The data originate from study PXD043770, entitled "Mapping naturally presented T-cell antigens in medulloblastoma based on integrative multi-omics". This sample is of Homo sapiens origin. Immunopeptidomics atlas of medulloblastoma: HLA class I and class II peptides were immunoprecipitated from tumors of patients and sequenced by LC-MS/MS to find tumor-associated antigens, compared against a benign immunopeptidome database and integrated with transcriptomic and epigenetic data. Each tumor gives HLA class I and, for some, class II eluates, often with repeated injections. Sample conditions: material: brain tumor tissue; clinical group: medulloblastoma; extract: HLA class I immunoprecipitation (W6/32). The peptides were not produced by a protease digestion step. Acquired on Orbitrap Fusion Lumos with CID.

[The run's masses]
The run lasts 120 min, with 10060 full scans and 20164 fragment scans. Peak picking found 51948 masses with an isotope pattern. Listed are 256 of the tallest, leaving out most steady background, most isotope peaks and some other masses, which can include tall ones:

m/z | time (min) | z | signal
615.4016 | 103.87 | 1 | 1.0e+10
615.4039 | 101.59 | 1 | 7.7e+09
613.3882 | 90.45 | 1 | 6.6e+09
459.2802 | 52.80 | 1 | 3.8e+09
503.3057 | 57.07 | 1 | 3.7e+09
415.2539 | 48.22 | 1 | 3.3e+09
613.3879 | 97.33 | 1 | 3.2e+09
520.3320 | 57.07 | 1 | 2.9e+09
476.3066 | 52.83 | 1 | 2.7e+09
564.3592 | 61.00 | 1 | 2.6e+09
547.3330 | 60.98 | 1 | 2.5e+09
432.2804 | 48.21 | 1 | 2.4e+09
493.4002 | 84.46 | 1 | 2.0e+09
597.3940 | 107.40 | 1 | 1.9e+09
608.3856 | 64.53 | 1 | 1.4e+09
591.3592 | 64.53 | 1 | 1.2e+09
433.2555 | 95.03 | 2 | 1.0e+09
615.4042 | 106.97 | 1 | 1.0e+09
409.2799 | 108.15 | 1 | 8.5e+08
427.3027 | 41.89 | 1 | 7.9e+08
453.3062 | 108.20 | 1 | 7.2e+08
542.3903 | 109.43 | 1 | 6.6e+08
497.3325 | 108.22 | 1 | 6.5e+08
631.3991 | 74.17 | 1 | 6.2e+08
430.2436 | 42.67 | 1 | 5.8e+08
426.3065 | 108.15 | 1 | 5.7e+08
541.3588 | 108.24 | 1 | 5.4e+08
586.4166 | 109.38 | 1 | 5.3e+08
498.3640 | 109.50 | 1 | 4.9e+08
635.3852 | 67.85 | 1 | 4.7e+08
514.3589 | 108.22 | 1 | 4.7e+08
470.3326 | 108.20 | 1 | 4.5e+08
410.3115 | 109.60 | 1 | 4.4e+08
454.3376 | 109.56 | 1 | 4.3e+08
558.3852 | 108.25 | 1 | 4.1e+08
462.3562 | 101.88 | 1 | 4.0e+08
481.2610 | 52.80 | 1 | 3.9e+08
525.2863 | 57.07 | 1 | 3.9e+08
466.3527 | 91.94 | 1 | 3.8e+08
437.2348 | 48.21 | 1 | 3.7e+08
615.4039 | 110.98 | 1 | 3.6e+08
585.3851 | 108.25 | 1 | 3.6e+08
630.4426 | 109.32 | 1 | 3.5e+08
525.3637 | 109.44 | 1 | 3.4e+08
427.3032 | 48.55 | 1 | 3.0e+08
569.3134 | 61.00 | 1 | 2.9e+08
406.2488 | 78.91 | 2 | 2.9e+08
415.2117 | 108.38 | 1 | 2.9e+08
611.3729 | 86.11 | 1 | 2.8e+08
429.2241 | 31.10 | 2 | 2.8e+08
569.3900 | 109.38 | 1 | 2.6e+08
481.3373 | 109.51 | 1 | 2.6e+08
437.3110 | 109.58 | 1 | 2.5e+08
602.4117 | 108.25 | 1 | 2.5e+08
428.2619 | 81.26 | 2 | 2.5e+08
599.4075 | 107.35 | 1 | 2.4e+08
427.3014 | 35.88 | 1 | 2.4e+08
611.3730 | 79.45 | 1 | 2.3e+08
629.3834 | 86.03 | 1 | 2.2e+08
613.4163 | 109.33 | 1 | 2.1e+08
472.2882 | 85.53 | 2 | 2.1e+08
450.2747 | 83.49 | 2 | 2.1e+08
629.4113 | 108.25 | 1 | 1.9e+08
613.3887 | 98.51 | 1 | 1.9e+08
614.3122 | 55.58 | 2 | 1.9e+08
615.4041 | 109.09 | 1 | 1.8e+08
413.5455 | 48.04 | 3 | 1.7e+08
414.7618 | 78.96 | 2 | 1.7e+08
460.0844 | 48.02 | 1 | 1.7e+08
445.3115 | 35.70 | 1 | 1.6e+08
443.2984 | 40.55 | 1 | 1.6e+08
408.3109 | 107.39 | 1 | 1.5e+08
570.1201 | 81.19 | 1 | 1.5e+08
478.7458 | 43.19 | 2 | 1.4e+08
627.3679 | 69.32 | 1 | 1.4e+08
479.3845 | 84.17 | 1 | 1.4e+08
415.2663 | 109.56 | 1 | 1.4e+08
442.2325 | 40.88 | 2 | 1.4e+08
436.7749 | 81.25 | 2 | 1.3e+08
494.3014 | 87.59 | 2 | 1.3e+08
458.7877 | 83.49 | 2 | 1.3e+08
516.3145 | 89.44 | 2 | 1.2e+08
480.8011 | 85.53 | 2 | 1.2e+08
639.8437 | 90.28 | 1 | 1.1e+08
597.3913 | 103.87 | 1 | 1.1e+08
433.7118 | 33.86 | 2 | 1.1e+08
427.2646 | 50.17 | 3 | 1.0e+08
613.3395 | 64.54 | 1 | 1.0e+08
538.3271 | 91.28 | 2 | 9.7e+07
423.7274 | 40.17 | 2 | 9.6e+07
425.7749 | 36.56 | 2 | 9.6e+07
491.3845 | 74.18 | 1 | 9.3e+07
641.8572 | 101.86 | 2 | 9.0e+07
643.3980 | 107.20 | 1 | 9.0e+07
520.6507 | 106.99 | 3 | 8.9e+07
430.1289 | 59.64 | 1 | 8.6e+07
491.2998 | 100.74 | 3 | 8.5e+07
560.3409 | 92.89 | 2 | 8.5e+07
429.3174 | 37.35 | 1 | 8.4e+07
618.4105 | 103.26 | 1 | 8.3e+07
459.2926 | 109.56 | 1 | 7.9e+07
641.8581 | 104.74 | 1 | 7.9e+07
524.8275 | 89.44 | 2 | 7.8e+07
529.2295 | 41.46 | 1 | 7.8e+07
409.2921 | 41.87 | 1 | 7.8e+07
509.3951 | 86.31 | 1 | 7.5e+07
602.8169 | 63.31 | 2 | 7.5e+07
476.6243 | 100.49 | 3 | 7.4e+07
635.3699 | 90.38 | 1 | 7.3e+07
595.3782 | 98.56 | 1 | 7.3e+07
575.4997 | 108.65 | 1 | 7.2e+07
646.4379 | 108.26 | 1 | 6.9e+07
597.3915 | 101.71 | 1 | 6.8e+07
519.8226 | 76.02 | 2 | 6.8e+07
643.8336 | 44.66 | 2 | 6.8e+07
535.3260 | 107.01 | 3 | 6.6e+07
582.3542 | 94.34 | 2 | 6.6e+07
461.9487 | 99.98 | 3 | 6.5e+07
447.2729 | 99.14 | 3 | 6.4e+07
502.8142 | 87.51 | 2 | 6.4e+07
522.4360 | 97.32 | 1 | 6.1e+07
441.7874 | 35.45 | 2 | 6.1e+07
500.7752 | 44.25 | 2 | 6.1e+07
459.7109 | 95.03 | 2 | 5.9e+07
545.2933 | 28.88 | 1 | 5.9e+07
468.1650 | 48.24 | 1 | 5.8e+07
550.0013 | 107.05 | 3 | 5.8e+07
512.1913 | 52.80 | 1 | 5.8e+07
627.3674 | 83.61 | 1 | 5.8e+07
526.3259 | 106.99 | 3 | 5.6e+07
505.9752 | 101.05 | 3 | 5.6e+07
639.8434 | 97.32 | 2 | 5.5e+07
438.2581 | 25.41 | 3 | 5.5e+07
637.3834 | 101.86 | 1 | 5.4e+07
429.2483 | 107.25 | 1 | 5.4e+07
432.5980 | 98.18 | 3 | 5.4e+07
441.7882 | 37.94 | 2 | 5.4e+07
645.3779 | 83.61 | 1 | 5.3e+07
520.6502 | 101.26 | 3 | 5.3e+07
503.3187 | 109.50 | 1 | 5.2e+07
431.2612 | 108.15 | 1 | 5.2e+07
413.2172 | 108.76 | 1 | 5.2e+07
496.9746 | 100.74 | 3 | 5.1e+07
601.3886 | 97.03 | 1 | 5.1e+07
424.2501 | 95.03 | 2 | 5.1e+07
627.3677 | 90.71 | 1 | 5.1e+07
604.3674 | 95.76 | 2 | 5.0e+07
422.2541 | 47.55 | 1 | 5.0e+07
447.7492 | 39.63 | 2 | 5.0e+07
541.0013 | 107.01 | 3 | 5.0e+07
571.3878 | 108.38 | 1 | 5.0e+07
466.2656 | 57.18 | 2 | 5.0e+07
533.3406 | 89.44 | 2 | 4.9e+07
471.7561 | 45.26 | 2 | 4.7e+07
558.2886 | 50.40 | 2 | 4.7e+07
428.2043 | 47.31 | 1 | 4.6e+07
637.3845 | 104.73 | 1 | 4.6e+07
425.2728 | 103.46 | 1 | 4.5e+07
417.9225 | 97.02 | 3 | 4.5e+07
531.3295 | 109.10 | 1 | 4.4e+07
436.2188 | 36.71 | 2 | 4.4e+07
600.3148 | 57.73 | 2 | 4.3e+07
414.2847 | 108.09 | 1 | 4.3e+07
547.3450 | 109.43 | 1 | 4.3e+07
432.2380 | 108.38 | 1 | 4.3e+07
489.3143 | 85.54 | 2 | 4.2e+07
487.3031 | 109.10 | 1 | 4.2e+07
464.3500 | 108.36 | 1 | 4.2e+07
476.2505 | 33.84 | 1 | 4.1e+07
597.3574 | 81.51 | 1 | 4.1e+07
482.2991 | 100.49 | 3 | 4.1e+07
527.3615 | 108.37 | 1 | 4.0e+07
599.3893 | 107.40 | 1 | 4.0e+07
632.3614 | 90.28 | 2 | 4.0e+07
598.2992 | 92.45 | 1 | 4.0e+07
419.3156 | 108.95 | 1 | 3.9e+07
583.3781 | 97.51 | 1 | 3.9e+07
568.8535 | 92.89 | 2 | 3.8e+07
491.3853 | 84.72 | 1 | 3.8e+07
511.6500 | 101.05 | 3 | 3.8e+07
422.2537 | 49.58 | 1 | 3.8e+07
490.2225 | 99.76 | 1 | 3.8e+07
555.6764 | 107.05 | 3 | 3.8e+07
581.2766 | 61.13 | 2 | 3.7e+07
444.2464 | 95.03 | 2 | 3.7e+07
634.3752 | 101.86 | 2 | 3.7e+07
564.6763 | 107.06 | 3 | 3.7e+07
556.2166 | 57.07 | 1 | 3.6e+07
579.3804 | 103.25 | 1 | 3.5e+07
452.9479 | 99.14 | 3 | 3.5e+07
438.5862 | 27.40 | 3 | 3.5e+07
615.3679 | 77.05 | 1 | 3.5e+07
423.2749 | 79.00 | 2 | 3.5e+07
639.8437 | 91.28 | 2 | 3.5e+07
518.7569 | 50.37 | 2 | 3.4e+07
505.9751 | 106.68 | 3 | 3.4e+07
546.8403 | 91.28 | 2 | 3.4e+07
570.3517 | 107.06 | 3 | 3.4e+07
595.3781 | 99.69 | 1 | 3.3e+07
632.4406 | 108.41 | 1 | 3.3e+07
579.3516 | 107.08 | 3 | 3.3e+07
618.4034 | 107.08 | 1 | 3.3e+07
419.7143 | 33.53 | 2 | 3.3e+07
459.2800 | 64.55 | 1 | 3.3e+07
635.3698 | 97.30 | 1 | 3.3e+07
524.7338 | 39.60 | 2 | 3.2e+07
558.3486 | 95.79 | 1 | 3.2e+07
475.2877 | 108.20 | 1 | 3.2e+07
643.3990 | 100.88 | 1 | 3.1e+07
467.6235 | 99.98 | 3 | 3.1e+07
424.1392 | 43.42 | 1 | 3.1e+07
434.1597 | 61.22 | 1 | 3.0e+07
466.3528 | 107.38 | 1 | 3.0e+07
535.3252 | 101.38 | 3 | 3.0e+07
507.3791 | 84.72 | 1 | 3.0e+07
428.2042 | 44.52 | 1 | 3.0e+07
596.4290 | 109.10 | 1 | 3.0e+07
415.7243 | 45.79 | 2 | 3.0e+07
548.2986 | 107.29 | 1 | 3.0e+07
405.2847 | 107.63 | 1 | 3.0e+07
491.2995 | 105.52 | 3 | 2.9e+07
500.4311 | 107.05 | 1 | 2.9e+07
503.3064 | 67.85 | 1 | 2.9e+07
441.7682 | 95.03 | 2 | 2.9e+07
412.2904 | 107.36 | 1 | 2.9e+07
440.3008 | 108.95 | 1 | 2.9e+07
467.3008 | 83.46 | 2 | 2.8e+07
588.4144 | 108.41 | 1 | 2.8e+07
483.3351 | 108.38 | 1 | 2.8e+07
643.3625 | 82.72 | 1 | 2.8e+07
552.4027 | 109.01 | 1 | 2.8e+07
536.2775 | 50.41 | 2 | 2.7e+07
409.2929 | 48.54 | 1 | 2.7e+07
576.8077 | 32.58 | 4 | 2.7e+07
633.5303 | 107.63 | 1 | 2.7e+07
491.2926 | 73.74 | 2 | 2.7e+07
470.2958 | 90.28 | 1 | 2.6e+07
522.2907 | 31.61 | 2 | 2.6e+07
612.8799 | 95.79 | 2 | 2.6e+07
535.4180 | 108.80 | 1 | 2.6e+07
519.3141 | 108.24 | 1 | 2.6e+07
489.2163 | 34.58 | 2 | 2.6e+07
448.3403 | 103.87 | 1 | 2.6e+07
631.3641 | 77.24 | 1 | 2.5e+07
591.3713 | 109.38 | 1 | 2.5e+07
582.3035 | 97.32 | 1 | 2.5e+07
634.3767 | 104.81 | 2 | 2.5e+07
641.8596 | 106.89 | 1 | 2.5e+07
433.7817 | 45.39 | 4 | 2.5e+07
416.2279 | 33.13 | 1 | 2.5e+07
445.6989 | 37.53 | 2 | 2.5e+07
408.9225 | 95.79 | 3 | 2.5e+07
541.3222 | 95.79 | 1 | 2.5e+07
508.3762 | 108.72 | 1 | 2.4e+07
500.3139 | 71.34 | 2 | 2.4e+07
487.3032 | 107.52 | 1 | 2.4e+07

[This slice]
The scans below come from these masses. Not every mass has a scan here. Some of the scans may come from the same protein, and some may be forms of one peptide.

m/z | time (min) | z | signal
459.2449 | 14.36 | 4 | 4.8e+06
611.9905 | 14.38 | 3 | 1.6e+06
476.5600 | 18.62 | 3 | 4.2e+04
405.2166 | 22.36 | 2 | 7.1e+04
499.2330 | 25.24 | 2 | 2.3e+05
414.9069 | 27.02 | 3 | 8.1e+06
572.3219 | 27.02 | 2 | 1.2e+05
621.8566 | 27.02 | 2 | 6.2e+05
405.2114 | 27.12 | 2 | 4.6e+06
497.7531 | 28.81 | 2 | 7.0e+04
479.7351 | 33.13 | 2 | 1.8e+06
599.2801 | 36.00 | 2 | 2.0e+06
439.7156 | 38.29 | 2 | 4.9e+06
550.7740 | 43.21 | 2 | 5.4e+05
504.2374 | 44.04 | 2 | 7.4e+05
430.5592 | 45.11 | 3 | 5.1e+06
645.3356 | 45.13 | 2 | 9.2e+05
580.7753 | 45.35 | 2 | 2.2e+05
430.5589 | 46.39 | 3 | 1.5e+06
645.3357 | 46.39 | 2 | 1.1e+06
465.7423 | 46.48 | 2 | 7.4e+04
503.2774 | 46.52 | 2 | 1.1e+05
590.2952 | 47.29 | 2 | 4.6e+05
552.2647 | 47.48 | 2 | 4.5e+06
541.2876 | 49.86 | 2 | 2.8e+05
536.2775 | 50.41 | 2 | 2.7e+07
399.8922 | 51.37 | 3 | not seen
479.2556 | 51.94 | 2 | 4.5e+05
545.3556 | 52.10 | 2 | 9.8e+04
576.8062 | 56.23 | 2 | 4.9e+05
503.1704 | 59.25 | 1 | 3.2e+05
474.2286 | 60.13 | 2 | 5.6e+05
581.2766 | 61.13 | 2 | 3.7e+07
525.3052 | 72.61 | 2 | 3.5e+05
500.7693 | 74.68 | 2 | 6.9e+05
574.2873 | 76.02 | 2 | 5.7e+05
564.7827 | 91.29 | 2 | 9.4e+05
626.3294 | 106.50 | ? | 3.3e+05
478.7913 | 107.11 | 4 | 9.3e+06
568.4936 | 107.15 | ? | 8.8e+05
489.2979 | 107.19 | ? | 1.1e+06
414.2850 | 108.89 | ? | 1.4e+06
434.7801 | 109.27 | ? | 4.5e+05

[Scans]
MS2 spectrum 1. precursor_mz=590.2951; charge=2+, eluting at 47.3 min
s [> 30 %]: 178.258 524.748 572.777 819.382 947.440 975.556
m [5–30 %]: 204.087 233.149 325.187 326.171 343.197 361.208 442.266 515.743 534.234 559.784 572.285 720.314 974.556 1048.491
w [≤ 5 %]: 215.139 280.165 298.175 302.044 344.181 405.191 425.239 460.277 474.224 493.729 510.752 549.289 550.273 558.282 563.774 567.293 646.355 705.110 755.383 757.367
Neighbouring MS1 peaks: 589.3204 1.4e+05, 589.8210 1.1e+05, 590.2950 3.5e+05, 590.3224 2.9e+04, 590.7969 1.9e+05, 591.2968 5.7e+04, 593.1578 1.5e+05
Peaks accounted for:
233.149	y2+
361.208	y3+
460.277	y4+
646.355	y5+
405.191	b3+
534.234	b4+
720.314	b5+
819.382	b6+
947.440	b7+
474.224	b7++
1048.491	b8+
524.748	b8++
215.139	y2-H2O+
343.197	y3-H2O+
344.181	y3-NH3+
442.266	y4-H2O+
755.383	b6-CH4SO+
515.743	b8-H2O++
Best candidate: RTM(+15.99)EWVQTI
Confidence in the match: very strong, 99%
Protein: Serine/threonine-protein kinase MRCK beta (CDC42BPB, Q9Y5S2)

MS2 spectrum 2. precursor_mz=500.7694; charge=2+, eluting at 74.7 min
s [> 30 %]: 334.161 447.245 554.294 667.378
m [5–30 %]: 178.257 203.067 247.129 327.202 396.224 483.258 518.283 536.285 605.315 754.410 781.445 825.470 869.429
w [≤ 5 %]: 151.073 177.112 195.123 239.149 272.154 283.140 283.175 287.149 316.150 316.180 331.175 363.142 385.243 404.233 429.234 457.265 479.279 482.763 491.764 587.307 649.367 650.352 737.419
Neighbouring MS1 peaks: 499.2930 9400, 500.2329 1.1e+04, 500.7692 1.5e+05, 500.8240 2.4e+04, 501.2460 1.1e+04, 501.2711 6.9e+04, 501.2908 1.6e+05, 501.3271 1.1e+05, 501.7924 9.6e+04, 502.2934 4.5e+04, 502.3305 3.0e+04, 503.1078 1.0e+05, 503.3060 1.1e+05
Peaks accounted for:
247.129	y2+
334.161	y3+
447.245	y4+
518.283	y5+
605.315	y6+
283.140	b3+
396.224	b4+
483.258	b5+
554.294	b6+
667.378	b7+
754.410	b8+
869.429	b9+
316.150	y3-H2O+
429.234	y4-H2O+
587.307	y6-H2O+
536.285	b6-H2O+
649.367	b7-H2O+
650.352	b7-NH3+
491.764	precursor-H2O++
203.067	internal SD
385.243	internal LSAL
Best candidate: PNALSALSDL
Confidence in the match: very strong, 99%
Protein: Hemoglobin subunit alpha (HBA1, P69905) (or a close relative)

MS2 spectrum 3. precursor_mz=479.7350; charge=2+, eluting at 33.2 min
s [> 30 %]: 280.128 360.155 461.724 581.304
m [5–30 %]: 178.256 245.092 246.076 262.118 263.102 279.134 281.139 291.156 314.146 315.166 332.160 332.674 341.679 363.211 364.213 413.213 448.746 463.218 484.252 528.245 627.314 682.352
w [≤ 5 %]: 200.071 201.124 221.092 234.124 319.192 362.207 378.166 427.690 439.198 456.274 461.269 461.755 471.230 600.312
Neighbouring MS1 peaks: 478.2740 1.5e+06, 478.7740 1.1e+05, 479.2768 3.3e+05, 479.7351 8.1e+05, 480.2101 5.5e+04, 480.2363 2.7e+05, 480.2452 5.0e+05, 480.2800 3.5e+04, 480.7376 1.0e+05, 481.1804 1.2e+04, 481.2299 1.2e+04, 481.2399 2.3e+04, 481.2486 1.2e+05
Peaks accounted for:
314.146	y3+
413.213	y4+
484.252	y5+
581.304	y6+
291.156	y6++
682.352	y7+
341.679	y7++
378.166	b3+
332.674	y7-H2O++
360.155	b3-H2O+
528.245	b5-H2O+
627.314	b6-H2O+
Best candidate: EFTPAVHAS
Confidence in the match: very strong, 99%
Protein: Hemoglobin subunit alpha (HBA1, P69905) (or a close relative)

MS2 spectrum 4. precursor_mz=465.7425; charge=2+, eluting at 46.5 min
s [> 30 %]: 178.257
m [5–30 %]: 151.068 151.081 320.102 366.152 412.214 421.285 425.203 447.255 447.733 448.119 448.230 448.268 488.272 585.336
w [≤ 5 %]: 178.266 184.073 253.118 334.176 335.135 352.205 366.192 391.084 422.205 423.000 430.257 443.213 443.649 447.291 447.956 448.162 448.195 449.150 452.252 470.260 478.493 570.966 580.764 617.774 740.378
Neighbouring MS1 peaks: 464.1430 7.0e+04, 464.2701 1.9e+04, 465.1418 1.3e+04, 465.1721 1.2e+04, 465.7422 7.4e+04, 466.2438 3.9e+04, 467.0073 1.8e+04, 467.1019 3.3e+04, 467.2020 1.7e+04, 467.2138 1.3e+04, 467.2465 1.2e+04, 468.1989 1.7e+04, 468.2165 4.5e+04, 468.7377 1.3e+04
Peaks accounted for:
488.272	y5+
443.213	b4+
740.378	b7+
470.260	y5-H2O+
425.203	b4-H2O+
Best candidate: EEALPVTTA
Confidence in the match: weak, 60%
Protein: Histone H1.10 (H1-10, Q92522), if the peptide is right

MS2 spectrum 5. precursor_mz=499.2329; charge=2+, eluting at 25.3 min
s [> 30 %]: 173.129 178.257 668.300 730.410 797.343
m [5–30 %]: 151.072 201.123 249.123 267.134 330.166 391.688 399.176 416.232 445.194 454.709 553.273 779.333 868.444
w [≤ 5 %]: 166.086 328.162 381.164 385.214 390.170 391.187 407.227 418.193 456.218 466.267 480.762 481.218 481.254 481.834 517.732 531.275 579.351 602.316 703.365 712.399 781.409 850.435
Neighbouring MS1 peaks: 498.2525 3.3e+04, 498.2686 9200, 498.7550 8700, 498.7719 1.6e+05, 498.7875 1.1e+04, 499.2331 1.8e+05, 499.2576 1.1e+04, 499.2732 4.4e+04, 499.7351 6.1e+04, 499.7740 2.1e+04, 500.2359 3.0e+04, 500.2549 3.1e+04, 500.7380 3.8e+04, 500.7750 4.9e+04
Peaks accounted for:
328.162	y3+
456.218	y4+
553.273	y5+
668.300	y6+
797.343	y7+
399.176	y7++
201.123	b2+
330.166	b3+
445.194	b4+
454.709	b8++
779.333	y7-H2O+
390.170	y7-H2O++
173.129	a2+
Best candidate: SLEDPQTHA
Confidence in the match: very strong, 99%
Protein: Heat shock protein HSP 90-alpha (HSP90AA1, P07900)
Probable co-eluting peptide: KSSDIAKTF, 2+, precursor 498.77. Ions: y1+ 166.086, y2+ 267.134, b4+ 418.193, y4+ 466.267, b5+ 531.275, y5+ 579.351, b6+ 602.316, b7+ 730.410, y7+ 781.409, y8+ 868.444

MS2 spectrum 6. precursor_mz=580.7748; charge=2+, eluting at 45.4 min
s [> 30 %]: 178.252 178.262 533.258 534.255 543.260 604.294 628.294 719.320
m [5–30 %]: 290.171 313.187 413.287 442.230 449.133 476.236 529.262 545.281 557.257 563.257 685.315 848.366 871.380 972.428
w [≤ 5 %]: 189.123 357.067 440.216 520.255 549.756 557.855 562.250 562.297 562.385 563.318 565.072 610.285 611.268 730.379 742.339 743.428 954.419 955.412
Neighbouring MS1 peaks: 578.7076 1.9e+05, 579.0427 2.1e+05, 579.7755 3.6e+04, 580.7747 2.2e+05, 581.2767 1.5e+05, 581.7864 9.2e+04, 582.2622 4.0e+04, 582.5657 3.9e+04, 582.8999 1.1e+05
Peaks accounted for:
189.123	y2+
290.171	y3+
476.236	y5+
533.258	y6+
604.294	y7+
719.320	y8+
848.366	y9+
313.187	b3+
442.230	b4+
557.257	b5+
628.294	b6+
685.315	b7+
742.339	b8+
871.380	b9+
972.428	b10+
610.285	b6-H2O+
611.268	b6-NH3+
954.419	b10-H2O+
529.262	a5+
Best candidate: VNVEDAGGETLG
Confidence in the match: very strong, 99%
Protein: Hemoglobin subunit gamma-2 (HBG2, P69892) (or a close relative)

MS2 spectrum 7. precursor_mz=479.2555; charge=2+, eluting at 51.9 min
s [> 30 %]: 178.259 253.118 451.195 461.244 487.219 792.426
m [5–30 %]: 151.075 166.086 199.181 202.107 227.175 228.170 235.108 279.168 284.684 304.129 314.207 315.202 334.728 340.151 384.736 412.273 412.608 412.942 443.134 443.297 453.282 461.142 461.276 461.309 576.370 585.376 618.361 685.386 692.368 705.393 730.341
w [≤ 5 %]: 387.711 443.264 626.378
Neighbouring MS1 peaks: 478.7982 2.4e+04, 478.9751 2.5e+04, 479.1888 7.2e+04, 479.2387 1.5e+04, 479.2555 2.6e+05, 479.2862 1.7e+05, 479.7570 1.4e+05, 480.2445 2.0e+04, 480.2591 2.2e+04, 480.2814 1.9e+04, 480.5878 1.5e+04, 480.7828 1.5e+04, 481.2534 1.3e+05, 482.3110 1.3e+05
Peaks accounted for:
166.086	y1+
253.118	y2+
340.151	y3+
487.219	y4+
730.341	y7+
228.170	b2+
315.202	b3+
618.361	b6+
705.393	b7+
792.426	b8+
235.108	y2-H2O+
453.282	b5-H2O+
387.711	b8-H2O++
Best candidate: KVSGVFSSF
Confidence in the match: very strong, 99%
Protein: Ras and Rab interactor 2 (RIN2, Q8WYP3)

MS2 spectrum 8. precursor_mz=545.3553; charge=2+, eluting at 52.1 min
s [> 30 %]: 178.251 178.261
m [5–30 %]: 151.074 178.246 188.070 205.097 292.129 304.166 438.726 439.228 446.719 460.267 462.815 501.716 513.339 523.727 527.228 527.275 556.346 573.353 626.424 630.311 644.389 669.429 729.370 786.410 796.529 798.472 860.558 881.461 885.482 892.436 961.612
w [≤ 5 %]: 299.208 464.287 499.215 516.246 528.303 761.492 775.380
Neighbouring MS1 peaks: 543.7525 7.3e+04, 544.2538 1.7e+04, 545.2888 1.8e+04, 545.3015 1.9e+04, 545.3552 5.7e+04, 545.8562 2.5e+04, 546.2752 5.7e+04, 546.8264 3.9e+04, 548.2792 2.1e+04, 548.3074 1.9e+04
Peaks accounted for:
464.287	y4+
761.492	y7+
860.558	y8+
961.612	y9+
513.339	b5+
626.424	b6+
462.815	b9++
Best candidate: KTVALIKAVF
Confidence in the match: strong, 90%
Protein: GTPase IMAP family member 7 (GIMAP7, Q8NHV1)
Probable co-eluting peptide: SATDAAIRVW, 2+, precursor 545.29. Ions: y1+ 205.097, y2+ 304.166, y3+ 460.267, y4+ 573.353, b7+ 630.311, y5+ 644.389, b8+ 786.410, b9+ 885.482

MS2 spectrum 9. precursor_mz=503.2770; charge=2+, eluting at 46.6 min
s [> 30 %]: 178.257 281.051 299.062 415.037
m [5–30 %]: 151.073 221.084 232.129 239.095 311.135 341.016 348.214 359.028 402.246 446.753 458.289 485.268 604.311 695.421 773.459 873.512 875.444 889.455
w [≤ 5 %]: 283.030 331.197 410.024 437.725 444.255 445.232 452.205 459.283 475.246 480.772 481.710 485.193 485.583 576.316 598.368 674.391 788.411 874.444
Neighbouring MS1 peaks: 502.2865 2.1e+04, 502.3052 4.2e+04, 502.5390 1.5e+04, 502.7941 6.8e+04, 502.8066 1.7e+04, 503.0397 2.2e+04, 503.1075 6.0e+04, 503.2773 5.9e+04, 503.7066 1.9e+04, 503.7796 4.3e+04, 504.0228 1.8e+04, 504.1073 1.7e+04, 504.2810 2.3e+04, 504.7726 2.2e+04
Peaks accounted for:
402.246	y3+
598.368	y5+
695.421	y6+
348.214	y6++
311.135	b3+
604.311	b6+
874.444	b8+
437.725	b8++
576.316	a6+
Best candidate: (-17.03)-QQAPPVRNL
Confidence in the match: strong, 90%
Protein: Dihydropyrimidinase-related protein 2 (DPYSL2, Q16555)

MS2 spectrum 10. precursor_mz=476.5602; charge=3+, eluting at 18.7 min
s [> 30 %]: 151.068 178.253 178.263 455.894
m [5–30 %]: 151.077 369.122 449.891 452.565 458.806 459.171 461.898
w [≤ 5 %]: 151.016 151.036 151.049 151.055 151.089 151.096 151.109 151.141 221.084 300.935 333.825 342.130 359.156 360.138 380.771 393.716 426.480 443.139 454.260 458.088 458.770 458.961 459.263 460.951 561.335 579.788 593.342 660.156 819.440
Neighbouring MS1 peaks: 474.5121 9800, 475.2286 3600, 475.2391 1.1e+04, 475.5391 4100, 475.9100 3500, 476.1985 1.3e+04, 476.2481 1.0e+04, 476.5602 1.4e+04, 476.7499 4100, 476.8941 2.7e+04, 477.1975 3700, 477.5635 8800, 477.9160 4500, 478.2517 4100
Peaks accounted for: no ion series assigned
Best candidate: not identified

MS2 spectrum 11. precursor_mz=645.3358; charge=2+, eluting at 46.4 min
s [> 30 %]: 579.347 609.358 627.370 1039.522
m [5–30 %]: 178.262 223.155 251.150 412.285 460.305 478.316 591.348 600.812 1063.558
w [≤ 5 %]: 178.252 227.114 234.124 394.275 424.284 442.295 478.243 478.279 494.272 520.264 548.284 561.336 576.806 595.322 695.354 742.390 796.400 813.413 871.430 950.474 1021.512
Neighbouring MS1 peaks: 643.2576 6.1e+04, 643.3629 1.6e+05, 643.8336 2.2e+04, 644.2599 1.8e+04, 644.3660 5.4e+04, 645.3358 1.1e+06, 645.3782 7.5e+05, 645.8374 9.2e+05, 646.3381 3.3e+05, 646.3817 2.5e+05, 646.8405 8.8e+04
Peaks accounted for:
227.114	y2+
494.272	y5+
595.322	y6+
742.390	y7+
871.430	y8+
1039.522	y10+
520.264	y10++
576.806	y11++
251.150	b2+
548.284	b5+
695.354	b6+
796.400	b7+
1063.558	b10+
600.812	b11++
1021.512	y10-H2O+
223.155	a2+
Best candidate: HLPAEFTPAVHA
Confidence in the match: very strong, 99%
Protein: Hemoglobin subunit alpha (HBA1, P69905) (or a close relative)

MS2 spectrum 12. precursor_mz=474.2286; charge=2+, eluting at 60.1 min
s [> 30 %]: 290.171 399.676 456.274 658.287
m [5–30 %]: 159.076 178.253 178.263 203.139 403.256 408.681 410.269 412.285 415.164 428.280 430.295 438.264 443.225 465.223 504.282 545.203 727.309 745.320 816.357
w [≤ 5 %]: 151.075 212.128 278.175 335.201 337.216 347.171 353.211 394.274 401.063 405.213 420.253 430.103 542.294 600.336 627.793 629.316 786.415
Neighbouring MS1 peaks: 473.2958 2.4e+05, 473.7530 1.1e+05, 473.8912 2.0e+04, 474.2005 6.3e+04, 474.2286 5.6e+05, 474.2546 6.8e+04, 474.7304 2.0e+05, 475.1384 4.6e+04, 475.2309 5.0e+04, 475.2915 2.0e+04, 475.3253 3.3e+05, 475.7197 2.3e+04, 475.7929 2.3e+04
Peaks accounted for:
203.139	y2+
290.171	y3+
403.256	y4+
545.203	b5+
658.287	b6+
745.320	b7+
816.357	b8+
727.309	b7-H2O+
465.223	precursor-H2O++
159.076	internal SA
Best candidate: DM(+15.99)PNALSAL
Confidence in the match: very strong, 98%
Protein: Hemoglobin subunit alpha (HBA1, P69905) (or a close relative)

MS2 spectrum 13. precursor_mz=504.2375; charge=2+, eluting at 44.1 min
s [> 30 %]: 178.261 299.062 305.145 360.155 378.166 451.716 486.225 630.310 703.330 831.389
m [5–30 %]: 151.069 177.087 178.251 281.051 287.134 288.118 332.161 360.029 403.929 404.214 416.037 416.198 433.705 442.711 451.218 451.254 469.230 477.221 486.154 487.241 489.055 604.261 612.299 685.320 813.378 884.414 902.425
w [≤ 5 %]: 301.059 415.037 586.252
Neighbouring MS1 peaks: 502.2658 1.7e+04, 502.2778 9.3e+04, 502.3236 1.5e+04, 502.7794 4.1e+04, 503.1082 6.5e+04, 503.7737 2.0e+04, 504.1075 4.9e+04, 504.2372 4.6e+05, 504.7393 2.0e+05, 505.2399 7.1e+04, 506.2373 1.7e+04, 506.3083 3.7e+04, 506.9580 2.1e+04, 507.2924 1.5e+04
Peaks accounted for:
177.087	y2+
305.145	y3+
404.214	y4+
630.310	y6+
378.166	b3+
604.261	b5+
703.330	b6+
831.389	b7+
902.425	b8+
287.134	y3-H2O+
288.118	y3-NH3+
612.299	y6-H2O+
360.155	b3-H2O+
586.252	b5-H2O+
685.320	b6-H2O+
813.378	b7-H2O+
884.414	b8-H2O+
Best candidate: EFTPEVQAS
Confidence in the match: very strong, 99%
Protein: Hemoglobin subunit gamma-2 (HBG2, P69892) (or a close relative)

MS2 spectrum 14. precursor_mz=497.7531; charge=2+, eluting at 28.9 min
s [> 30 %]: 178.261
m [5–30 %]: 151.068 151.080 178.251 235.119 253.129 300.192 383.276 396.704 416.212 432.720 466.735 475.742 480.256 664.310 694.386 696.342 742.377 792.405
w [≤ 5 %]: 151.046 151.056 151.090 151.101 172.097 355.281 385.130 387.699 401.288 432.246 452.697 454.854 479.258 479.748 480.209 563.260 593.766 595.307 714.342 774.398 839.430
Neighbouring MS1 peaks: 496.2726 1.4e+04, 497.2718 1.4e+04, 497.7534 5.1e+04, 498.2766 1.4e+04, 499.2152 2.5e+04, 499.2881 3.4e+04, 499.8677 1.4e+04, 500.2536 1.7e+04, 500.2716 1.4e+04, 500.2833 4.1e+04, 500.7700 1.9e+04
Peaks accounted for:
253.129	y2+
563.260	y4+
664.310	y5+
792.405	y6+
396.704	y6++
432.246	b4+
595.307	b5+
742.377	b6+
839.430	b7+
235.119	y2-H2O+
774.398	y6-H2O+
387.699	y6-H2O++
Best candidate: TTKTYFPH
Confidence in the match: very strong, 99%
Protein: Hemoglobin subunit alpha (HBA1, P69905) (or a close relative)

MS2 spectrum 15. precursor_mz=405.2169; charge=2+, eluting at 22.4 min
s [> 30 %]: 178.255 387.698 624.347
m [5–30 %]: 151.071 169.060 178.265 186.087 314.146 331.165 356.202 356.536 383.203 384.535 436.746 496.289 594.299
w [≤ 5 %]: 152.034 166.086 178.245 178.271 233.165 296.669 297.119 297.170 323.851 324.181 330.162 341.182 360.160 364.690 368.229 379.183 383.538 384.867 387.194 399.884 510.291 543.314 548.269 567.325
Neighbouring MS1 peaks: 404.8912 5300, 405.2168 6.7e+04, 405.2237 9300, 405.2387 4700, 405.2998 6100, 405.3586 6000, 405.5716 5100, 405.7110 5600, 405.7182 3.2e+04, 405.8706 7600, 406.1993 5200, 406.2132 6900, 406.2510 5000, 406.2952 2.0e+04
Peaks accounted for:
368.229	y3+
496.289	y5+
567.325	y6+
624.347	y7+
186.087	b2+
314.146	b4+
169.060	b2-NH3+
297.119	b4-NH3+
Best candidate: GQGAGALVH
Confidence in the match: very strong, 99%
Protein: Cysteine and glycine-rich protein 1 (CSRP1, P21291) (or a close relative)

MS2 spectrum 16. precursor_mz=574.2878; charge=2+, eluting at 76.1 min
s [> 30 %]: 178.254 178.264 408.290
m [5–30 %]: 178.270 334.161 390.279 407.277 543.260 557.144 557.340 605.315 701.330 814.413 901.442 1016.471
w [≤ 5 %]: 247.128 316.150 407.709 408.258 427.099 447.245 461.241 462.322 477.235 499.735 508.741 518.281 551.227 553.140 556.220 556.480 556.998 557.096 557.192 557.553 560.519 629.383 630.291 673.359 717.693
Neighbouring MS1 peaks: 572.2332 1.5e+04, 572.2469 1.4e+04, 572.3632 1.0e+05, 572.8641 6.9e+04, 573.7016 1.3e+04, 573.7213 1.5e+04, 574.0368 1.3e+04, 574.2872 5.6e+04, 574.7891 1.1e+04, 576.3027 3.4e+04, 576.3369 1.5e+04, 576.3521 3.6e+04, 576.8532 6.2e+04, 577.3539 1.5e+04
Compared with scan 2, the neutral mass is about 147.04 Da heavier. The peaks in common include that scan's y2+, y3+, y4+, y5+ and y6+. Moved by the same mass: that scan's b4+ to 543.260 (b5+ here), b5+ to 630.291 (b6+ here), b6+ to 701.330 (b7+ here), b7+ to 814.413 (b8+ here), b8+ to 901.442 (b9+ here).
Peaks accounted for:
247.128	y2+
334.161	y3+
447.245	y4+
518.281	y5+
605.315	y6+
543.260	b5+
630.291	b6+
701.330	b7+
814.413	b8+
901.442	b9+
1016.471	b10+
316.150	y3-H2O+
Best candidate: M(+15.99)PNALSALSDL
Confidence in the match: very strong, 99%
Protein: Hemoglobin subunit alpha (HBA1, P69905) (or a close relative)

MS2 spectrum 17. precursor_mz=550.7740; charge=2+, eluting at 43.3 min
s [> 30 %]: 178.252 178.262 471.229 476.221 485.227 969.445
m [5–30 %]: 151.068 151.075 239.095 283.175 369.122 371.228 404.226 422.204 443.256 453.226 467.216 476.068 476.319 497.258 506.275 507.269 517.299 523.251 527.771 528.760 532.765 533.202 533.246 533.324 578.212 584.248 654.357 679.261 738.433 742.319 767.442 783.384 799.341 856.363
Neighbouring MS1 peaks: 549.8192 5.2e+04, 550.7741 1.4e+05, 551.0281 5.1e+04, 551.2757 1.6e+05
Peaks accounted for:
517.299	y6+
654.357	y7+
767.442	y8+
584.248	b5+
742.319	b7+
799.341	b8+
856.363	b9+
969.445	b10+
485.227	b10++
476.221	b10-H2O++
Best candidate: GEM(+15.99)LHGTGGLL
Confidence in the match: very strong, 99%
Protein: Folate receptor beta (FOLR2, P14207)

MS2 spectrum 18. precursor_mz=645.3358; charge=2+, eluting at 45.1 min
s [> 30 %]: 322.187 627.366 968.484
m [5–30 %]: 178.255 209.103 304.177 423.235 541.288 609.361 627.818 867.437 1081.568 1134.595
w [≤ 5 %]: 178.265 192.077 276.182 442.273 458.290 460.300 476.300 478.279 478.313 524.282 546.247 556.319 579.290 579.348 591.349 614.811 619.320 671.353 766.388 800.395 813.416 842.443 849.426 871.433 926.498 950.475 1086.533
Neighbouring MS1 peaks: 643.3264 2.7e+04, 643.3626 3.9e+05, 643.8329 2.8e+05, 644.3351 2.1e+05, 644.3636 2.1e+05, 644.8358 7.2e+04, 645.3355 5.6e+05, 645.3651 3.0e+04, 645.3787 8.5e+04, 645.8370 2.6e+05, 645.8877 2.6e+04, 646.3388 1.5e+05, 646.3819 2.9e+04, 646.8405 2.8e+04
Peaks accounted for:
423.235	y4+
524.282	y5+
671.353	y6+
800.395	y7+
871.433	y8+
968.484	y9+
1081.568	y10+
541.288	y10++
209.103	b2+
322.187	b3+
619.320	b6+
766.388	b7+
867.437	b8+
1134.595	b11+
950.475	y9-H2O+
304.177	b3-H2O+
849.426	b8-H2O+
Best candidate: AHLPAEFTPAVH
Confidence in the match: very strong, 99%
Protein: Hemoglobin subunit alpha (HBA1, P69905) (or a close relative)

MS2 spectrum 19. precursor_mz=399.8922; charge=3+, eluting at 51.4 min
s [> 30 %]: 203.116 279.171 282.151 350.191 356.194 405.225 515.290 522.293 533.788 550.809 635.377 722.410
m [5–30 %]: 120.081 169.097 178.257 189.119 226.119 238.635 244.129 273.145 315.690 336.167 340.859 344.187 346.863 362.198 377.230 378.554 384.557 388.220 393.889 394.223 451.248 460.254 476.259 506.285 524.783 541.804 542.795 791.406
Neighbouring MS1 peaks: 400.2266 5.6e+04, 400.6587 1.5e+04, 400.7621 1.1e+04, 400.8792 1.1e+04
Peaks accounted for:
279.171	y2+
522.293	y4+
635.377	y5+
722.410	y6+
515.290	y9++
550.809	y10++
169.097	b2+
405.225	b4+
203.116	b4++
476.259	b5+
238.635	b5++
282.151	b6++
791.406	b8+
460.254	b9++
533.788	b10++
388.220	y7-H2O++
506.285	y9-H2O++
541.804	y10-H2O++
273.145	b6-H2O++
451.248	b9-H2O++
524.783	b10-H2O++
377.230	a4+
393.889	precursor-H2O+++
244.129	internal DK
120.081	immonium F
Best candidate: PAVHASLDKFL
Confidence in the match: very strong, 99%
Protein: Hemoglobin subunit alpha (HBA1, P69905) (or a close relative)

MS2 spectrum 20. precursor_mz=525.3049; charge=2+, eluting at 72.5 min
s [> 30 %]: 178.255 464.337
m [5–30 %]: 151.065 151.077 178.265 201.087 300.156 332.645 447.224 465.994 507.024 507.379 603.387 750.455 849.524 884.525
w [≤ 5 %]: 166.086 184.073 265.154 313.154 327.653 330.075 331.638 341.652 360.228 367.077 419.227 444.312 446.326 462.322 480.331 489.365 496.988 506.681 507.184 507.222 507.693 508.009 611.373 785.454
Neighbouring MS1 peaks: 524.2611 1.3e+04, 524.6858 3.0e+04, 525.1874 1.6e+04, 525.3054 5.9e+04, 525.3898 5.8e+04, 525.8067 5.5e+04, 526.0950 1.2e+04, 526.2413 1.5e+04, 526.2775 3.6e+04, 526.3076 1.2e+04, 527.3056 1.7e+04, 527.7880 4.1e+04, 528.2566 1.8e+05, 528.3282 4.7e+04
Peaks accounted for:
166.086	y1+
265.154	y2+
603.387	y5+
750.455	y6+
849.524	y7+
201.087	b2+
300.156	b3+
447.224	b4+
785.454	b7+
884.525	b8+
419.227	a4+
Best candidate: AEVFPLKVF
Confidence in the match: very strong, 99%
Protein: Transmembrane protein 35B (TMEM35B, Q8NCS4)

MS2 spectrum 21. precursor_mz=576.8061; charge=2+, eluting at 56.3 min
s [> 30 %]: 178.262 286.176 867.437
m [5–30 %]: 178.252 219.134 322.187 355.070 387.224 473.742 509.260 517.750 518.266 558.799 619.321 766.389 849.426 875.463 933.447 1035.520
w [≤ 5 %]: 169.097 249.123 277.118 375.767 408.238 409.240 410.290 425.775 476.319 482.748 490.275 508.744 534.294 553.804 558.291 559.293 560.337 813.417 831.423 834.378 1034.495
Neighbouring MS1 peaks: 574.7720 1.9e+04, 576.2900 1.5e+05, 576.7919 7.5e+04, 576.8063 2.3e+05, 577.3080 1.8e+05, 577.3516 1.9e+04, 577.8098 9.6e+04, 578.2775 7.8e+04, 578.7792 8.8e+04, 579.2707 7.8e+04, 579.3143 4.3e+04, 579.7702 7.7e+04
Against scan 18, this peptide measures about 137.06 Da lighter. Recurring here: that scan's b3+, b6+, b7+ and b8+. Moved by the same mass: scan 18's y4+ to 286.176 (y3+ here), y5+ to 387.224 (y4+ here), y6+ to 534.294 (y5+ here), y9+ to 831.423 (y8+ here).
Peaks accounted for:
286.176	y3+
387.224	y4+
534.294	y5+
831.423	y8+
322.187	b3+
490.275	b5+
619.321	b6+
766.389	b7+
867.437	b8+
482.748	b9++
1035.520	b10+
518.266	b10++
813.417	y8-H2O+
849.426	b8-H2O+
473.742	b9-H2O++
509.260	b10-H2O++
169.097	internal PA
249.123	internal FT
Best candidate: AHLPAEFTPAV
Confidence in the match: very strong, 99%
Protein: Hemoglobin subunit alpha (HBA1, P69905) (or a close relative)
Probable co-eluting peptide: FEWENKVTV, 2+, precursor 576.29. Ions: y2+ 219.134, b2+ 277.118, y5+ 560.337, b6+ 834.378, y7+ 875.463, b7+ 933.447, b8+ 1034.495

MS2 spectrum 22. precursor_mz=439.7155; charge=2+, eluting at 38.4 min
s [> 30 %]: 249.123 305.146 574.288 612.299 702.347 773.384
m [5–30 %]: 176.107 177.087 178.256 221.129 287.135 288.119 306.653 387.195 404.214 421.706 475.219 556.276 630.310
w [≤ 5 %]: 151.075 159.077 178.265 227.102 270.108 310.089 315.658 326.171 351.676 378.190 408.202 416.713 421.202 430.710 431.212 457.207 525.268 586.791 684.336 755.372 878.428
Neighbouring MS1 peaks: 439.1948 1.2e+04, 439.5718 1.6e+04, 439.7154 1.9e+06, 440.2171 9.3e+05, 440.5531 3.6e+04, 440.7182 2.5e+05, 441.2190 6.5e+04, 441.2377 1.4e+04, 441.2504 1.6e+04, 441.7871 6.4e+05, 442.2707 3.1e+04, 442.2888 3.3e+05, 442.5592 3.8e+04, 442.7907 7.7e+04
Relative to scan 13, this peptide measures about 129.04 Da lighter. Shared peaks include scan 13's y2+, y3+, y4+ and y6+. Shifted by that mass: scan 13's b3+ to 249.123 (b2+ here), b5+ to 475.219 (b4+ here), b6+ to 574.288 (b5+ here), b7+ to 702.347 (b6+ here), b8+ to 773.384 (b7+ here).
Peaks accounted for:
177.087	y2+
305.146	y3+
404.214	y4+
630.310	y6+
249.123	b2+
475.219	b4+
574.288	b5+
702.347	b6+
773.384	b7+
159.077	y2-H2O+
287.135	y3-H2O+
288.119	y3-NH3+
612.299	y6-H2O+
457.207	b4-H2O+
556.276	b5-H2O+
684.336	b6-H2O+
755.372	b7-H2O+
221.129	a2+
430.710	precursor-H2O++
878.428	precursor+
227.102	internal PE
326.171	internal PEV
525.268	internal PEVQA
Best candidate: FTPEVQAS
Confidence in the match: very strong, 99%
Protein: Hemoglobin subunit gamma-2 (HBG2, P69892) (or a close relative)

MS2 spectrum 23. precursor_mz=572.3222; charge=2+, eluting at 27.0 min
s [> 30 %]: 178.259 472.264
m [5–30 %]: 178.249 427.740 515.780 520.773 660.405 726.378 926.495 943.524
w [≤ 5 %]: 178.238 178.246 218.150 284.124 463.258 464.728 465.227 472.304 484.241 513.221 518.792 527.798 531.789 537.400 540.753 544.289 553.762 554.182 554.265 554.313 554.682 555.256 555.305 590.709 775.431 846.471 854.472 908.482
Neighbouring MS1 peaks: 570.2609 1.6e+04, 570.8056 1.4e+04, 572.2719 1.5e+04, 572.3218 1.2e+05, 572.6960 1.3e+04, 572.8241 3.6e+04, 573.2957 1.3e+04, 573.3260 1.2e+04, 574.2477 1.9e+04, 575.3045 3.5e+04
Peaks accounted for:
218.150	y2+
660.405	y6+
775.431	y7+
846.471	y8+
943.524	y9+
472.264	y9++
515.780	y10++
484.241	b5+
926.495	b9+
527.798	b10++
463.258	y9-H2O++
908.482	b9-H2O+
518.792	b10-H2O++
284.124	internal PAD
Best candidate: LSPADKTNVKA
Confidence in the match: very strong, 99%
Protein: Hemoglobin subunit alpha (HBA1, P69905) (or a close relative)

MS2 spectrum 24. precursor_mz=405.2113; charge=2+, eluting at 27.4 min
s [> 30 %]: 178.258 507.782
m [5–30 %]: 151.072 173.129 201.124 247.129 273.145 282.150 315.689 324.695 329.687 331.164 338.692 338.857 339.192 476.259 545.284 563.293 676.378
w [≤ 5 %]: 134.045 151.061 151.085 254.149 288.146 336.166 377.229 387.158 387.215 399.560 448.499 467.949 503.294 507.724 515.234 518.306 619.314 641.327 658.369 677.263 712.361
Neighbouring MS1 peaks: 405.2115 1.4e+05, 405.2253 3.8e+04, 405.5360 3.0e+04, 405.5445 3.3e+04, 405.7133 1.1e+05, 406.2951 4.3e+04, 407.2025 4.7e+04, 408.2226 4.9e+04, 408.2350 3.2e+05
Relative to scan 19, the neutral mass is about 388.25 Da lighter. Recurring here: scan 19's b5+ and b6++. Moved by the same mass: that scan's y4+ to 134.045 (y1+ here), y5+ to 247.129 (y2+ here).
Peaks accounted for:
134.045	y1+
247.129	y2+
641.327	y6+
712.361	y7+
476.259	b5+
563.293	b6+
282.150	b6++
676.378	b7+
338.692	b7++
151.085	b2-H2O+
387.215	b4-H2O+
545.284	b6-H2O+
273.145	b6-H2O++
658.369	b7-H2O+
329.687	b7-H2O++
Best candidate: PAVHASLD
Confidence in the match: strong, 95%
Protein: Hemoglobin subunit alpha (HBA1, P69905) (or a close relative)

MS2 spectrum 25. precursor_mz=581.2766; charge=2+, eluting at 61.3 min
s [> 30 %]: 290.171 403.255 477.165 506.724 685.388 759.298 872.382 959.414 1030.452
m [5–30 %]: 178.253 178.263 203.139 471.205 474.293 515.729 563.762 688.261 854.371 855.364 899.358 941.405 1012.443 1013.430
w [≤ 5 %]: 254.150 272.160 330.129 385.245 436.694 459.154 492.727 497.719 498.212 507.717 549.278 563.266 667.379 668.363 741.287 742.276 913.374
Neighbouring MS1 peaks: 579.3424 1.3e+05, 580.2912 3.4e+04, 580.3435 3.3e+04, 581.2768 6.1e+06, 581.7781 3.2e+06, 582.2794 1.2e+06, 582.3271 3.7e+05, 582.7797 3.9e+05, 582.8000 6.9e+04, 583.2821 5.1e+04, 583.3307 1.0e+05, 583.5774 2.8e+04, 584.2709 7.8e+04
Relative to scan 12, this peptide measures about 214.10 Da heavier. Recurring here: that scan's y2+, y3+ and y4+. Moved by the same mass: scan 12's b5+ to 759.298 (b7+ here), b6+ to 872.382 (b8+ here), b7+ to 959.414 (b9+ here), b8+ to 1030.452 (b10+ here).
Peaks accounted for:
203.139	y2+
290.171	y3+
403.255	y4+
474.293	y5+
685.388	y7+
330.129	b3+
477.165	b4+
688.261	b6+
759.298	b7+
872.382	b8+
959.414	b9+
1030.452	b10+
272.160	y3-H2O+
385.245	y4-H2O+
667.379	y7-H2O+
668.363	y7-NH3+
459.154	b4-H2O+
741.287	b7-H2O+
742.276	b7-NH3+
854.371	b8-H2O+
855.364	b8-NH3+
941.405	b9-H2O+
1012.443	b10-H2O+
1013.430	b10-NH3+
549.278	precursor-CH4SO++
Best candidate: VDDM(+15.99)PNALSAL
Confidence in the match: very strong, 99%
Protein: Hemoglobin subunit alpha (HBA1, P69905) (or a close relative)

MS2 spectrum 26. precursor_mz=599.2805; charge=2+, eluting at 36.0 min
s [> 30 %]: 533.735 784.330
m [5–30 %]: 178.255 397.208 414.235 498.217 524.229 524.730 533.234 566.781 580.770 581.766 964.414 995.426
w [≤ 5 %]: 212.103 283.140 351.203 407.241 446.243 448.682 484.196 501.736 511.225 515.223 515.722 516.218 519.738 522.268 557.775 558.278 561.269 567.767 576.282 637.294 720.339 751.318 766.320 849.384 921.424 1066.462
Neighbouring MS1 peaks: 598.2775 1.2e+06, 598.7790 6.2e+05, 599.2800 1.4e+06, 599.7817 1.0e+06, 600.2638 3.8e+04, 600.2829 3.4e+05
Peaks accounted for:
414.235	y4+
561.269	y5+
407.241	b4+
522.268	b5+
637.294	b6+
784.330	b7+
995.426	b9+
498.217	b9++
1066.462	b10+
533.735	b10++
397.208	y4-NH3+
766.320	b7-H2O+
524.730	b10-H2O++
212.103	internal PN
283.140	internal PNA
Best candidate: VAHVDDM(+15.99)PNAL
Confidence in the match: very strong, 99%
Protein: Hemoglobin subunit alpha (HBA1, P69905) (or a close relative)

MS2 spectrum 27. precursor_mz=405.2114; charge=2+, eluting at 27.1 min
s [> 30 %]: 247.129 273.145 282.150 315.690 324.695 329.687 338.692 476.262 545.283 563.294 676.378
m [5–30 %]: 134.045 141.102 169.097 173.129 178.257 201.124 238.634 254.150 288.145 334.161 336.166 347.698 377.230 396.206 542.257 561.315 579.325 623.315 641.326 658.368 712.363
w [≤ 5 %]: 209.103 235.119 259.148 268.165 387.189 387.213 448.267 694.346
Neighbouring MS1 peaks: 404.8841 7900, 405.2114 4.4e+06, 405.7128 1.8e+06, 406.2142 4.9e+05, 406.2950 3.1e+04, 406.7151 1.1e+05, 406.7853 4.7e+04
The same precursor as scan 24 and at about the same time. Shared peaks include scan 24's b6+, b6++, b7+, b7++, y1+, y2+, y6+ and y7+.
Peaks accounted for:
134.045	y1+
247.129	y2+
334.161	y3+
542.257	y5+
641.326	y6+
712.363	y7+
169.097	b2+
268.165	b3+
476.262	b5+
238.634	b5++
563.294	b6+
282.150	b6++
676.378	b7+
338.692	b7++
387.189	y4-H2O+
623.315	y6-H2O+
694.346	y7-H2O+
387.213	b4-H2O+
545.283	b6-H2O+
273.145	b6-H2O++
658.368	b7-H2O+
329.687	b7-H2O++
141.102	a2+
448.267	a5+
396.206	precursor-H2O++
173.129	internal SL-CO
201.124	internal SL
209.103	internal HA
Best candidate: PAVHASLD
Confidence in the match: very strong, 99%
Protein: Hemoglobin subunit alpha (HBA1, P69905) (or a close relative)

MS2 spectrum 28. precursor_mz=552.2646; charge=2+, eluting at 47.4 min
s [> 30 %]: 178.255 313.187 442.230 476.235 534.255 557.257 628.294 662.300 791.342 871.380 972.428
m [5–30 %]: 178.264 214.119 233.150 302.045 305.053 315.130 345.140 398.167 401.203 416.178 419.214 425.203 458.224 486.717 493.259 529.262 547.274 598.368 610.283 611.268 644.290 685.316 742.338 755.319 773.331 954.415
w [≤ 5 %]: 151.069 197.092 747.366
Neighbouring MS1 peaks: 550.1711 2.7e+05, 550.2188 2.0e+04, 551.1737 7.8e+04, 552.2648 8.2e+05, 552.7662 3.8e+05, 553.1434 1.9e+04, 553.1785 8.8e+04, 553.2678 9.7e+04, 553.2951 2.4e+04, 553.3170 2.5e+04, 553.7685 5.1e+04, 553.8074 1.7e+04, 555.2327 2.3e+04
Compared with scan 6, this peptide measures about 57.02 Da lighter. The peaks in common include scan 6's b3+, b4+, b5+, b6+, b7+, b8+, b9+ and b10+. Moved by the same mass: scan 6's y3+ to 233.150 (y2+ here), y5+ to 419.214 (y4+ here), y6+ to 476.235 (y5+ here), y7+ to 547.274 (y6+ here), y8+ to 662.300 (y7+ here).
Peaks accounted for:
233.150	y2+
419.214	y4+
476.235	y5+
547.274	y6+
662.300	y7+
791.342	y8+
214.119	b2+
313.187	b3+
442.230	b4+
557.257	b5+
628.294	b6+
685.316	b7+
742.338	b8+
871.380	b9+
972.428	b10+
401.203	y4-H2O+
458.224	y5-H2O+
529.262	y6-H2O+
644.290	y7-H2O+
773.331	y8-H2O+
197.092	b2-NH3+
425.203	b4-NH3+
610.283	b6-H2O+
611.268	b6-NH3+
954.415	b10-H2O+
315.130	internal AGGE
345.140	internal GGET
Best candidate: VNVEDAGGETL
Confidence in the match: very strong, 98%
Protein: Hemoglobin subunit gamma-2 (HBG2, P69892) (or a close relative)

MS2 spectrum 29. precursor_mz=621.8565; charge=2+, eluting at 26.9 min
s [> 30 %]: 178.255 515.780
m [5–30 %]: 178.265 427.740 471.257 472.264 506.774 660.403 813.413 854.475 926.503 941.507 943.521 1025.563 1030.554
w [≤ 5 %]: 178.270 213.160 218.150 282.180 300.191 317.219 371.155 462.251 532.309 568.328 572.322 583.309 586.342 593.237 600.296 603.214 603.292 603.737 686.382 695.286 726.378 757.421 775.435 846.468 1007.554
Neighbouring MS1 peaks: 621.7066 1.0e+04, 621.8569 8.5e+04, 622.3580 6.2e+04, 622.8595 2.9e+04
Compared with scan 23, this peptide measures about 99.07 Da heavier. Recurring here: scan 23's y2+, y6+, y7+, y8+, y9+, y9++ and y10++. Shifted by that mass: scan 23's b5+ to 583.309 (b6+ here), b9+ to 1025.563 (b10+ here).
Peaks accounted for:
218.150	y2+
317.219	y3+
532.309	y5+
660.403	y6+
775.435	y7+
846.468	y8+
943.521	y9+
472.264	y9++
1030.554	y10+
515.780	y10++
572.322	y11++
213.160	b2+
300.191	b3+
583.309	b6+
926.503	b9+
1025.563	b10+
757.421	y7-H2O+
506.774	y10-H2O++
282.180	b3-H2O+
1007.554	b10-H2O+
568.328	b11-H2O++
371.155	internal SPAD
Best candidate: VLSPADKTNVKA
Confidence in the match: very strong, 99%
Protein: Hemoglobin subunit alpha (HBA1, P69905) (or a close relative)

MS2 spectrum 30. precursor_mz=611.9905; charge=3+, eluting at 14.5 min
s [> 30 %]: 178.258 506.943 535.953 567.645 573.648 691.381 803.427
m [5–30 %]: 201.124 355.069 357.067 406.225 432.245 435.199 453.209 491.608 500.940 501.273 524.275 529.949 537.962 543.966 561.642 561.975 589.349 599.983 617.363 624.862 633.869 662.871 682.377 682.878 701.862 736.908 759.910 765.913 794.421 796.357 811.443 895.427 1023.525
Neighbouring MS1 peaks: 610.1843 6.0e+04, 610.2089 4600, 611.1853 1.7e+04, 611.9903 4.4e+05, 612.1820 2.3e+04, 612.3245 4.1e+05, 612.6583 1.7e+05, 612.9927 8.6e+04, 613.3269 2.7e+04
Peaks accounted for:
432.245	y4+
617.363	y6+
811.443	y8+
406.225	y8++
662.871	y13++
691.381	y14++
759.910	y15++
506.943	y15+++
803.427	y16++
535.953	y16+++
573.648	y17+++
453.209	b4+
796.357	b8+
895.427	b9+
1023.525	b10+
701.862	b14++
765.913	b15++
794.421	y8-NH3+
682.377	y14-H2O++
435.199	b4-H2O+
201.124	a2+
682.878	y14-H2O++ M+1
Best candidate: DLSHGSAQVKGHGKKVAD
Confidence in the match: very strong, 99%
Protein: Hemoglobin subunit alpha (HBA1, P69905) (or a close relative)

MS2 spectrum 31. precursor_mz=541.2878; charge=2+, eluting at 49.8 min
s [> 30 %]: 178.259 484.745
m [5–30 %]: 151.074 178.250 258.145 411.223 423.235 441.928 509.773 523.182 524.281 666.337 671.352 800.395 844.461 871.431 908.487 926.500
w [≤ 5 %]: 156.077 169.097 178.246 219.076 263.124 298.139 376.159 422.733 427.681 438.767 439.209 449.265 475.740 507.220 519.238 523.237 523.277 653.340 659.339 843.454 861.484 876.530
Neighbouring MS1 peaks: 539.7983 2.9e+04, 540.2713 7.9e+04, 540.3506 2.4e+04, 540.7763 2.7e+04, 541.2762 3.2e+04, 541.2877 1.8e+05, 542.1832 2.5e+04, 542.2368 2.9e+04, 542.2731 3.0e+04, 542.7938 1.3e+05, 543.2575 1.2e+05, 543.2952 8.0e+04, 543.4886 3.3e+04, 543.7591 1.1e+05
Relative to scan 18, this peptide measures about 208.10 Da lighter. The peaks in common include that scan's y4+, y5+, y6+, y7+ and y8+. Moved by the same mass: that scan's b6+ to 411.223 (b4+ here), b8+ to 659.339 (b6+ here), b11+ to 926.500 (b9+ here).
Peaks accounted for:
156.077	y1+
423.235	y4+
524.281	y5+
671.352	y6+
800.395	y7+
871.431	y8+
484.745	y9++
411.223	b4+
659.339	b6+
926.500	b9+
653.340	y6-H2O+
475.740	y9-H2O++
908.487	b9-H2O+
298.139	internal PAE
Best candidate: LPAEFTPAVH
Confidence in the match: very strong, 99%
Protein: Hemoglobin subunit alpha (HBA1, P69905) (or a close relative)

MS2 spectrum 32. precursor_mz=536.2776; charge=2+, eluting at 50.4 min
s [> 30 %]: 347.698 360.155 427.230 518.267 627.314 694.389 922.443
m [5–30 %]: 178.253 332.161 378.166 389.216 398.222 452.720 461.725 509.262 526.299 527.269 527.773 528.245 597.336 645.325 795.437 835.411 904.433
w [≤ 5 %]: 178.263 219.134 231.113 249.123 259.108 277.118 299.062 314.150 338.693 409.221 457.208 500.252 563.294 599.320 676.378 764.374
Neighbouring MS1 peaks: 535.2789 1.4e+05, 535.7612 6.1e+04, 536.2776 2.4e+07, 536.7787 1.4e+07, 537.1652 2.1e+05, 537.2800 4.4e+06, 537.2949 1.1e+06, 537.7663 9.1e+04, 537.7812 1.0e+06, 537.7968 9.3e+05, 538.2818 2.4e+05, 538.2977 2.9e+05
Compared with scan 3, the neutral mass is about 113.09 Da heavier. The peaks in common include scan 3's b3+. Shifted by that mass, divided by the ion's charge: scan 3's y3+ to 427.230 (y4+ here), y4+ to 526.299 (y5+ here), y5+ to 597.336 (y6+ here), y6+ to 694.389 (y7+ here), y6++ to 347.698 (y7++ here).
Peaks accounted for:
219.134	y2+
427.230	y4+
526.299	y5+
597.336	y6+
694.389	y7+
347.698	y7++
795.437	y8+
398.222	y8++
277.118	b2+
378.166	b3+
645.325	b6+
409.221	y4-H2O+
676.378	y7-H2O+
338.693	y7-H2O++
389.216	y8-H2O++
259.108	b2-H2O+
360.155	b3-H2O+
457.208	b4-H2O+
528.245	b5-H2O+
627.314	b6-H2O+
764.374	b7-H2O+
835.411	b8-H2O+
922.443	b9-H2O+
461.725	b9-H2O++
249.123	a2+
527.269	precursor-H2O++
563.294	internal PAVHAS
Best candidate: EFTPAVHASL
Confidence in the match: very strong, 99%
Protein: Hemoglobin subunit alpha (HBA1, P69905) (or a close relative)

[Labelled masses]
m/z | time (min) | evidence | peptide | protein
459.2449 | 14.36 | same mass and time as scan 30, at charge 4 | DLSHGSAQVKGHGKKVAD | HBA1 (or a close relative)
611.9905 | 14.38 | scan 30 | DLSHGSAQVKGHGKKVAD | HBA1 (or a close relative)
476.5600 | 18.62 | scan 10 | unlabelled | -
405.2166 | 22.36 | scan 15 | GQGAGALVH | CSRP1 (or a close relative)
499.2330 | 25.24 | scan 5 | SLEDPQTHA | HSP90AA1
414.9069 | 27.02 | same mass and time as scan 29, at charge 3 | VLSPADKTNVKA | HBA1 (or a close relative)
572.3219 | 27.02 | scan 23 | LSPADKTNVKA | HBA1 (or a close relative)
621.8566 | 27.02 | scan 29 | VLSPADKTNVKA | HBA1 (or a close relative)
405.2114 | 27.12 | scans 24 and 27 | PAVHASLD | HBA1 (or a close relative)
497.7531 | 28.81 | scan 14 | TTKTYFPH | HBA1 (or a close relative)
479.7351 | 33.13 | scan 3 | EFTPAVHAS | HBA1 (or a close relative)
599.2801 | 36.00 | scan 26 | VAHVDDM(+15.99)PNAL | HBA1 (or a close relative)
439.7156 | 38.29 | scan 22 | FTPEVQAS | HBG2 (or a close relative)
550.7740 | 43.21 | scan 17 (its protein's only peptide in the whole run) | GEM(+15.99)LHGTGGLL | FOLR2 (rests on one peptide)
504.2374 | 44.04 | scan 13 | EFTPEVQAS | HBG2 (or a close relative)
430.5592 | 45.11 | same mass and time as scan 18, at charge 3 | AHLPAEFTPAVH | HBA1 (or a close relative)
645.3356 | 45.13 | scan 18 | AHLPAEFTPAVH | HBA1 (or a close relative)
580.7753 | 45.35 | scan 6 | VNVEDAGGETLG | HBG2 (or a close relative)
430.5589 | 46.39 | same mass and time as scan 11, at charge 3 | HLPAEFTPAVHA | HBA1 (or a close relative)
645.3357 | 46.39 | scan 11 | HLPAEFTPAVHA | HBA1 (or a close relative)
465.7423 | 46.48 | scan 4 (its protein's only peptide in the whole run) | EEALPVTTA (uncertain) | H1-10, if the peptide is right (rests on one peptide)
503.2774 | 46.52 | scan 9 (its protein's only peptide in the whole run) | (-17.03)-QQAPPVRNL | DPYSL2 (rests on one peptide)
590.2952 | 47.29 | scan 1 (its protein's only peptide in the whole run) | RTM(+15.99)EWVQTI | CDC42BPB (rests on one peptide)
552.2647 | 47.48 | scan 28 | VNVEDAGGETL | HBG2 (or a close relative)
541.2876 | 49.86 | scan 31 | LPAEFTPAVH | HBA1 (or a close relative)
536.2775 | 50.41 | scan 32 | EFTPAVHASL | HBA1 (or a close relative)
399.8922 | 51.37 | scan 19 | PAVHASLDKFL | HBA1 (or a close relative)
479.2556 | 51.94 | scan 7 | KVSGVFSSF | RIN2
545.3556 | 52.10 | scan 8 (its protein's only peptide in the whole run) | KTVALIKAVF | GIMAP7 (rests on one peptide)
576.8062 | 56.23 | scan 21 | AHLPAEFTPAV | HBA1 (or a close relative)
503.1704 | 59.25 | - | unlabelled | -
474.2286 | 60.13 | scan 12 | DM(+15.99)PNALSAL | HBA1 (or a close relative)
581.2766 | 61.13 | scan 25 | VDDM(+15.99)PNALSAL | HBA1 (or a close relative)
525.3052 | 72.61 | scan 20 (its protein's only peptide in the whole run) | AEVFPLKVF | TMEM35B (rests on one peptide)
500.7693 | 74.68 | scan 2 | PNALSALSDL | HBA1 (or a close relative)
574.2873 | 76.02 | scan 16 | M(+15.99)PNALSALSDL | HBA1 (or a close relative)
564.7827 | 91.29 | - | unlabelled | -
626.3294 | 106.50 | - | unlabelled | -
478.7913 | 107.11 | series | likely an ethoxylated polymer, in a series 44.026 Da apart in neutral mass | -
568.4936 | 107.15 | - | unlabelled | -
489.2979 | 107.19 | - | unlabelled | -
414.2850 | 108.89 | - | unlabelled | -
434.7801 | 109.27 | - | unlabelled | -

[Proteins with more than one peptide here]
- Scans 2, 3, 11, 12, 14, 16, 18, 19, 21, 23, 24, 25, 26, 27, 29, 30, 31 and 32: 17 peptides of Hemoglobin subunit alpha (HBA1, P69905). These scans cover residues 2-13, 39-46, 48-65, 71-87 and 112-130 of its 142 residues.
- Scans 6, 13, 22 and 28: 4 peptides of Hemoglobin subunit gamma-2 (HBG2, P69892). These scans cover residues 19-30 and 122-130 of its 147 residues. Each could also come from a close relative.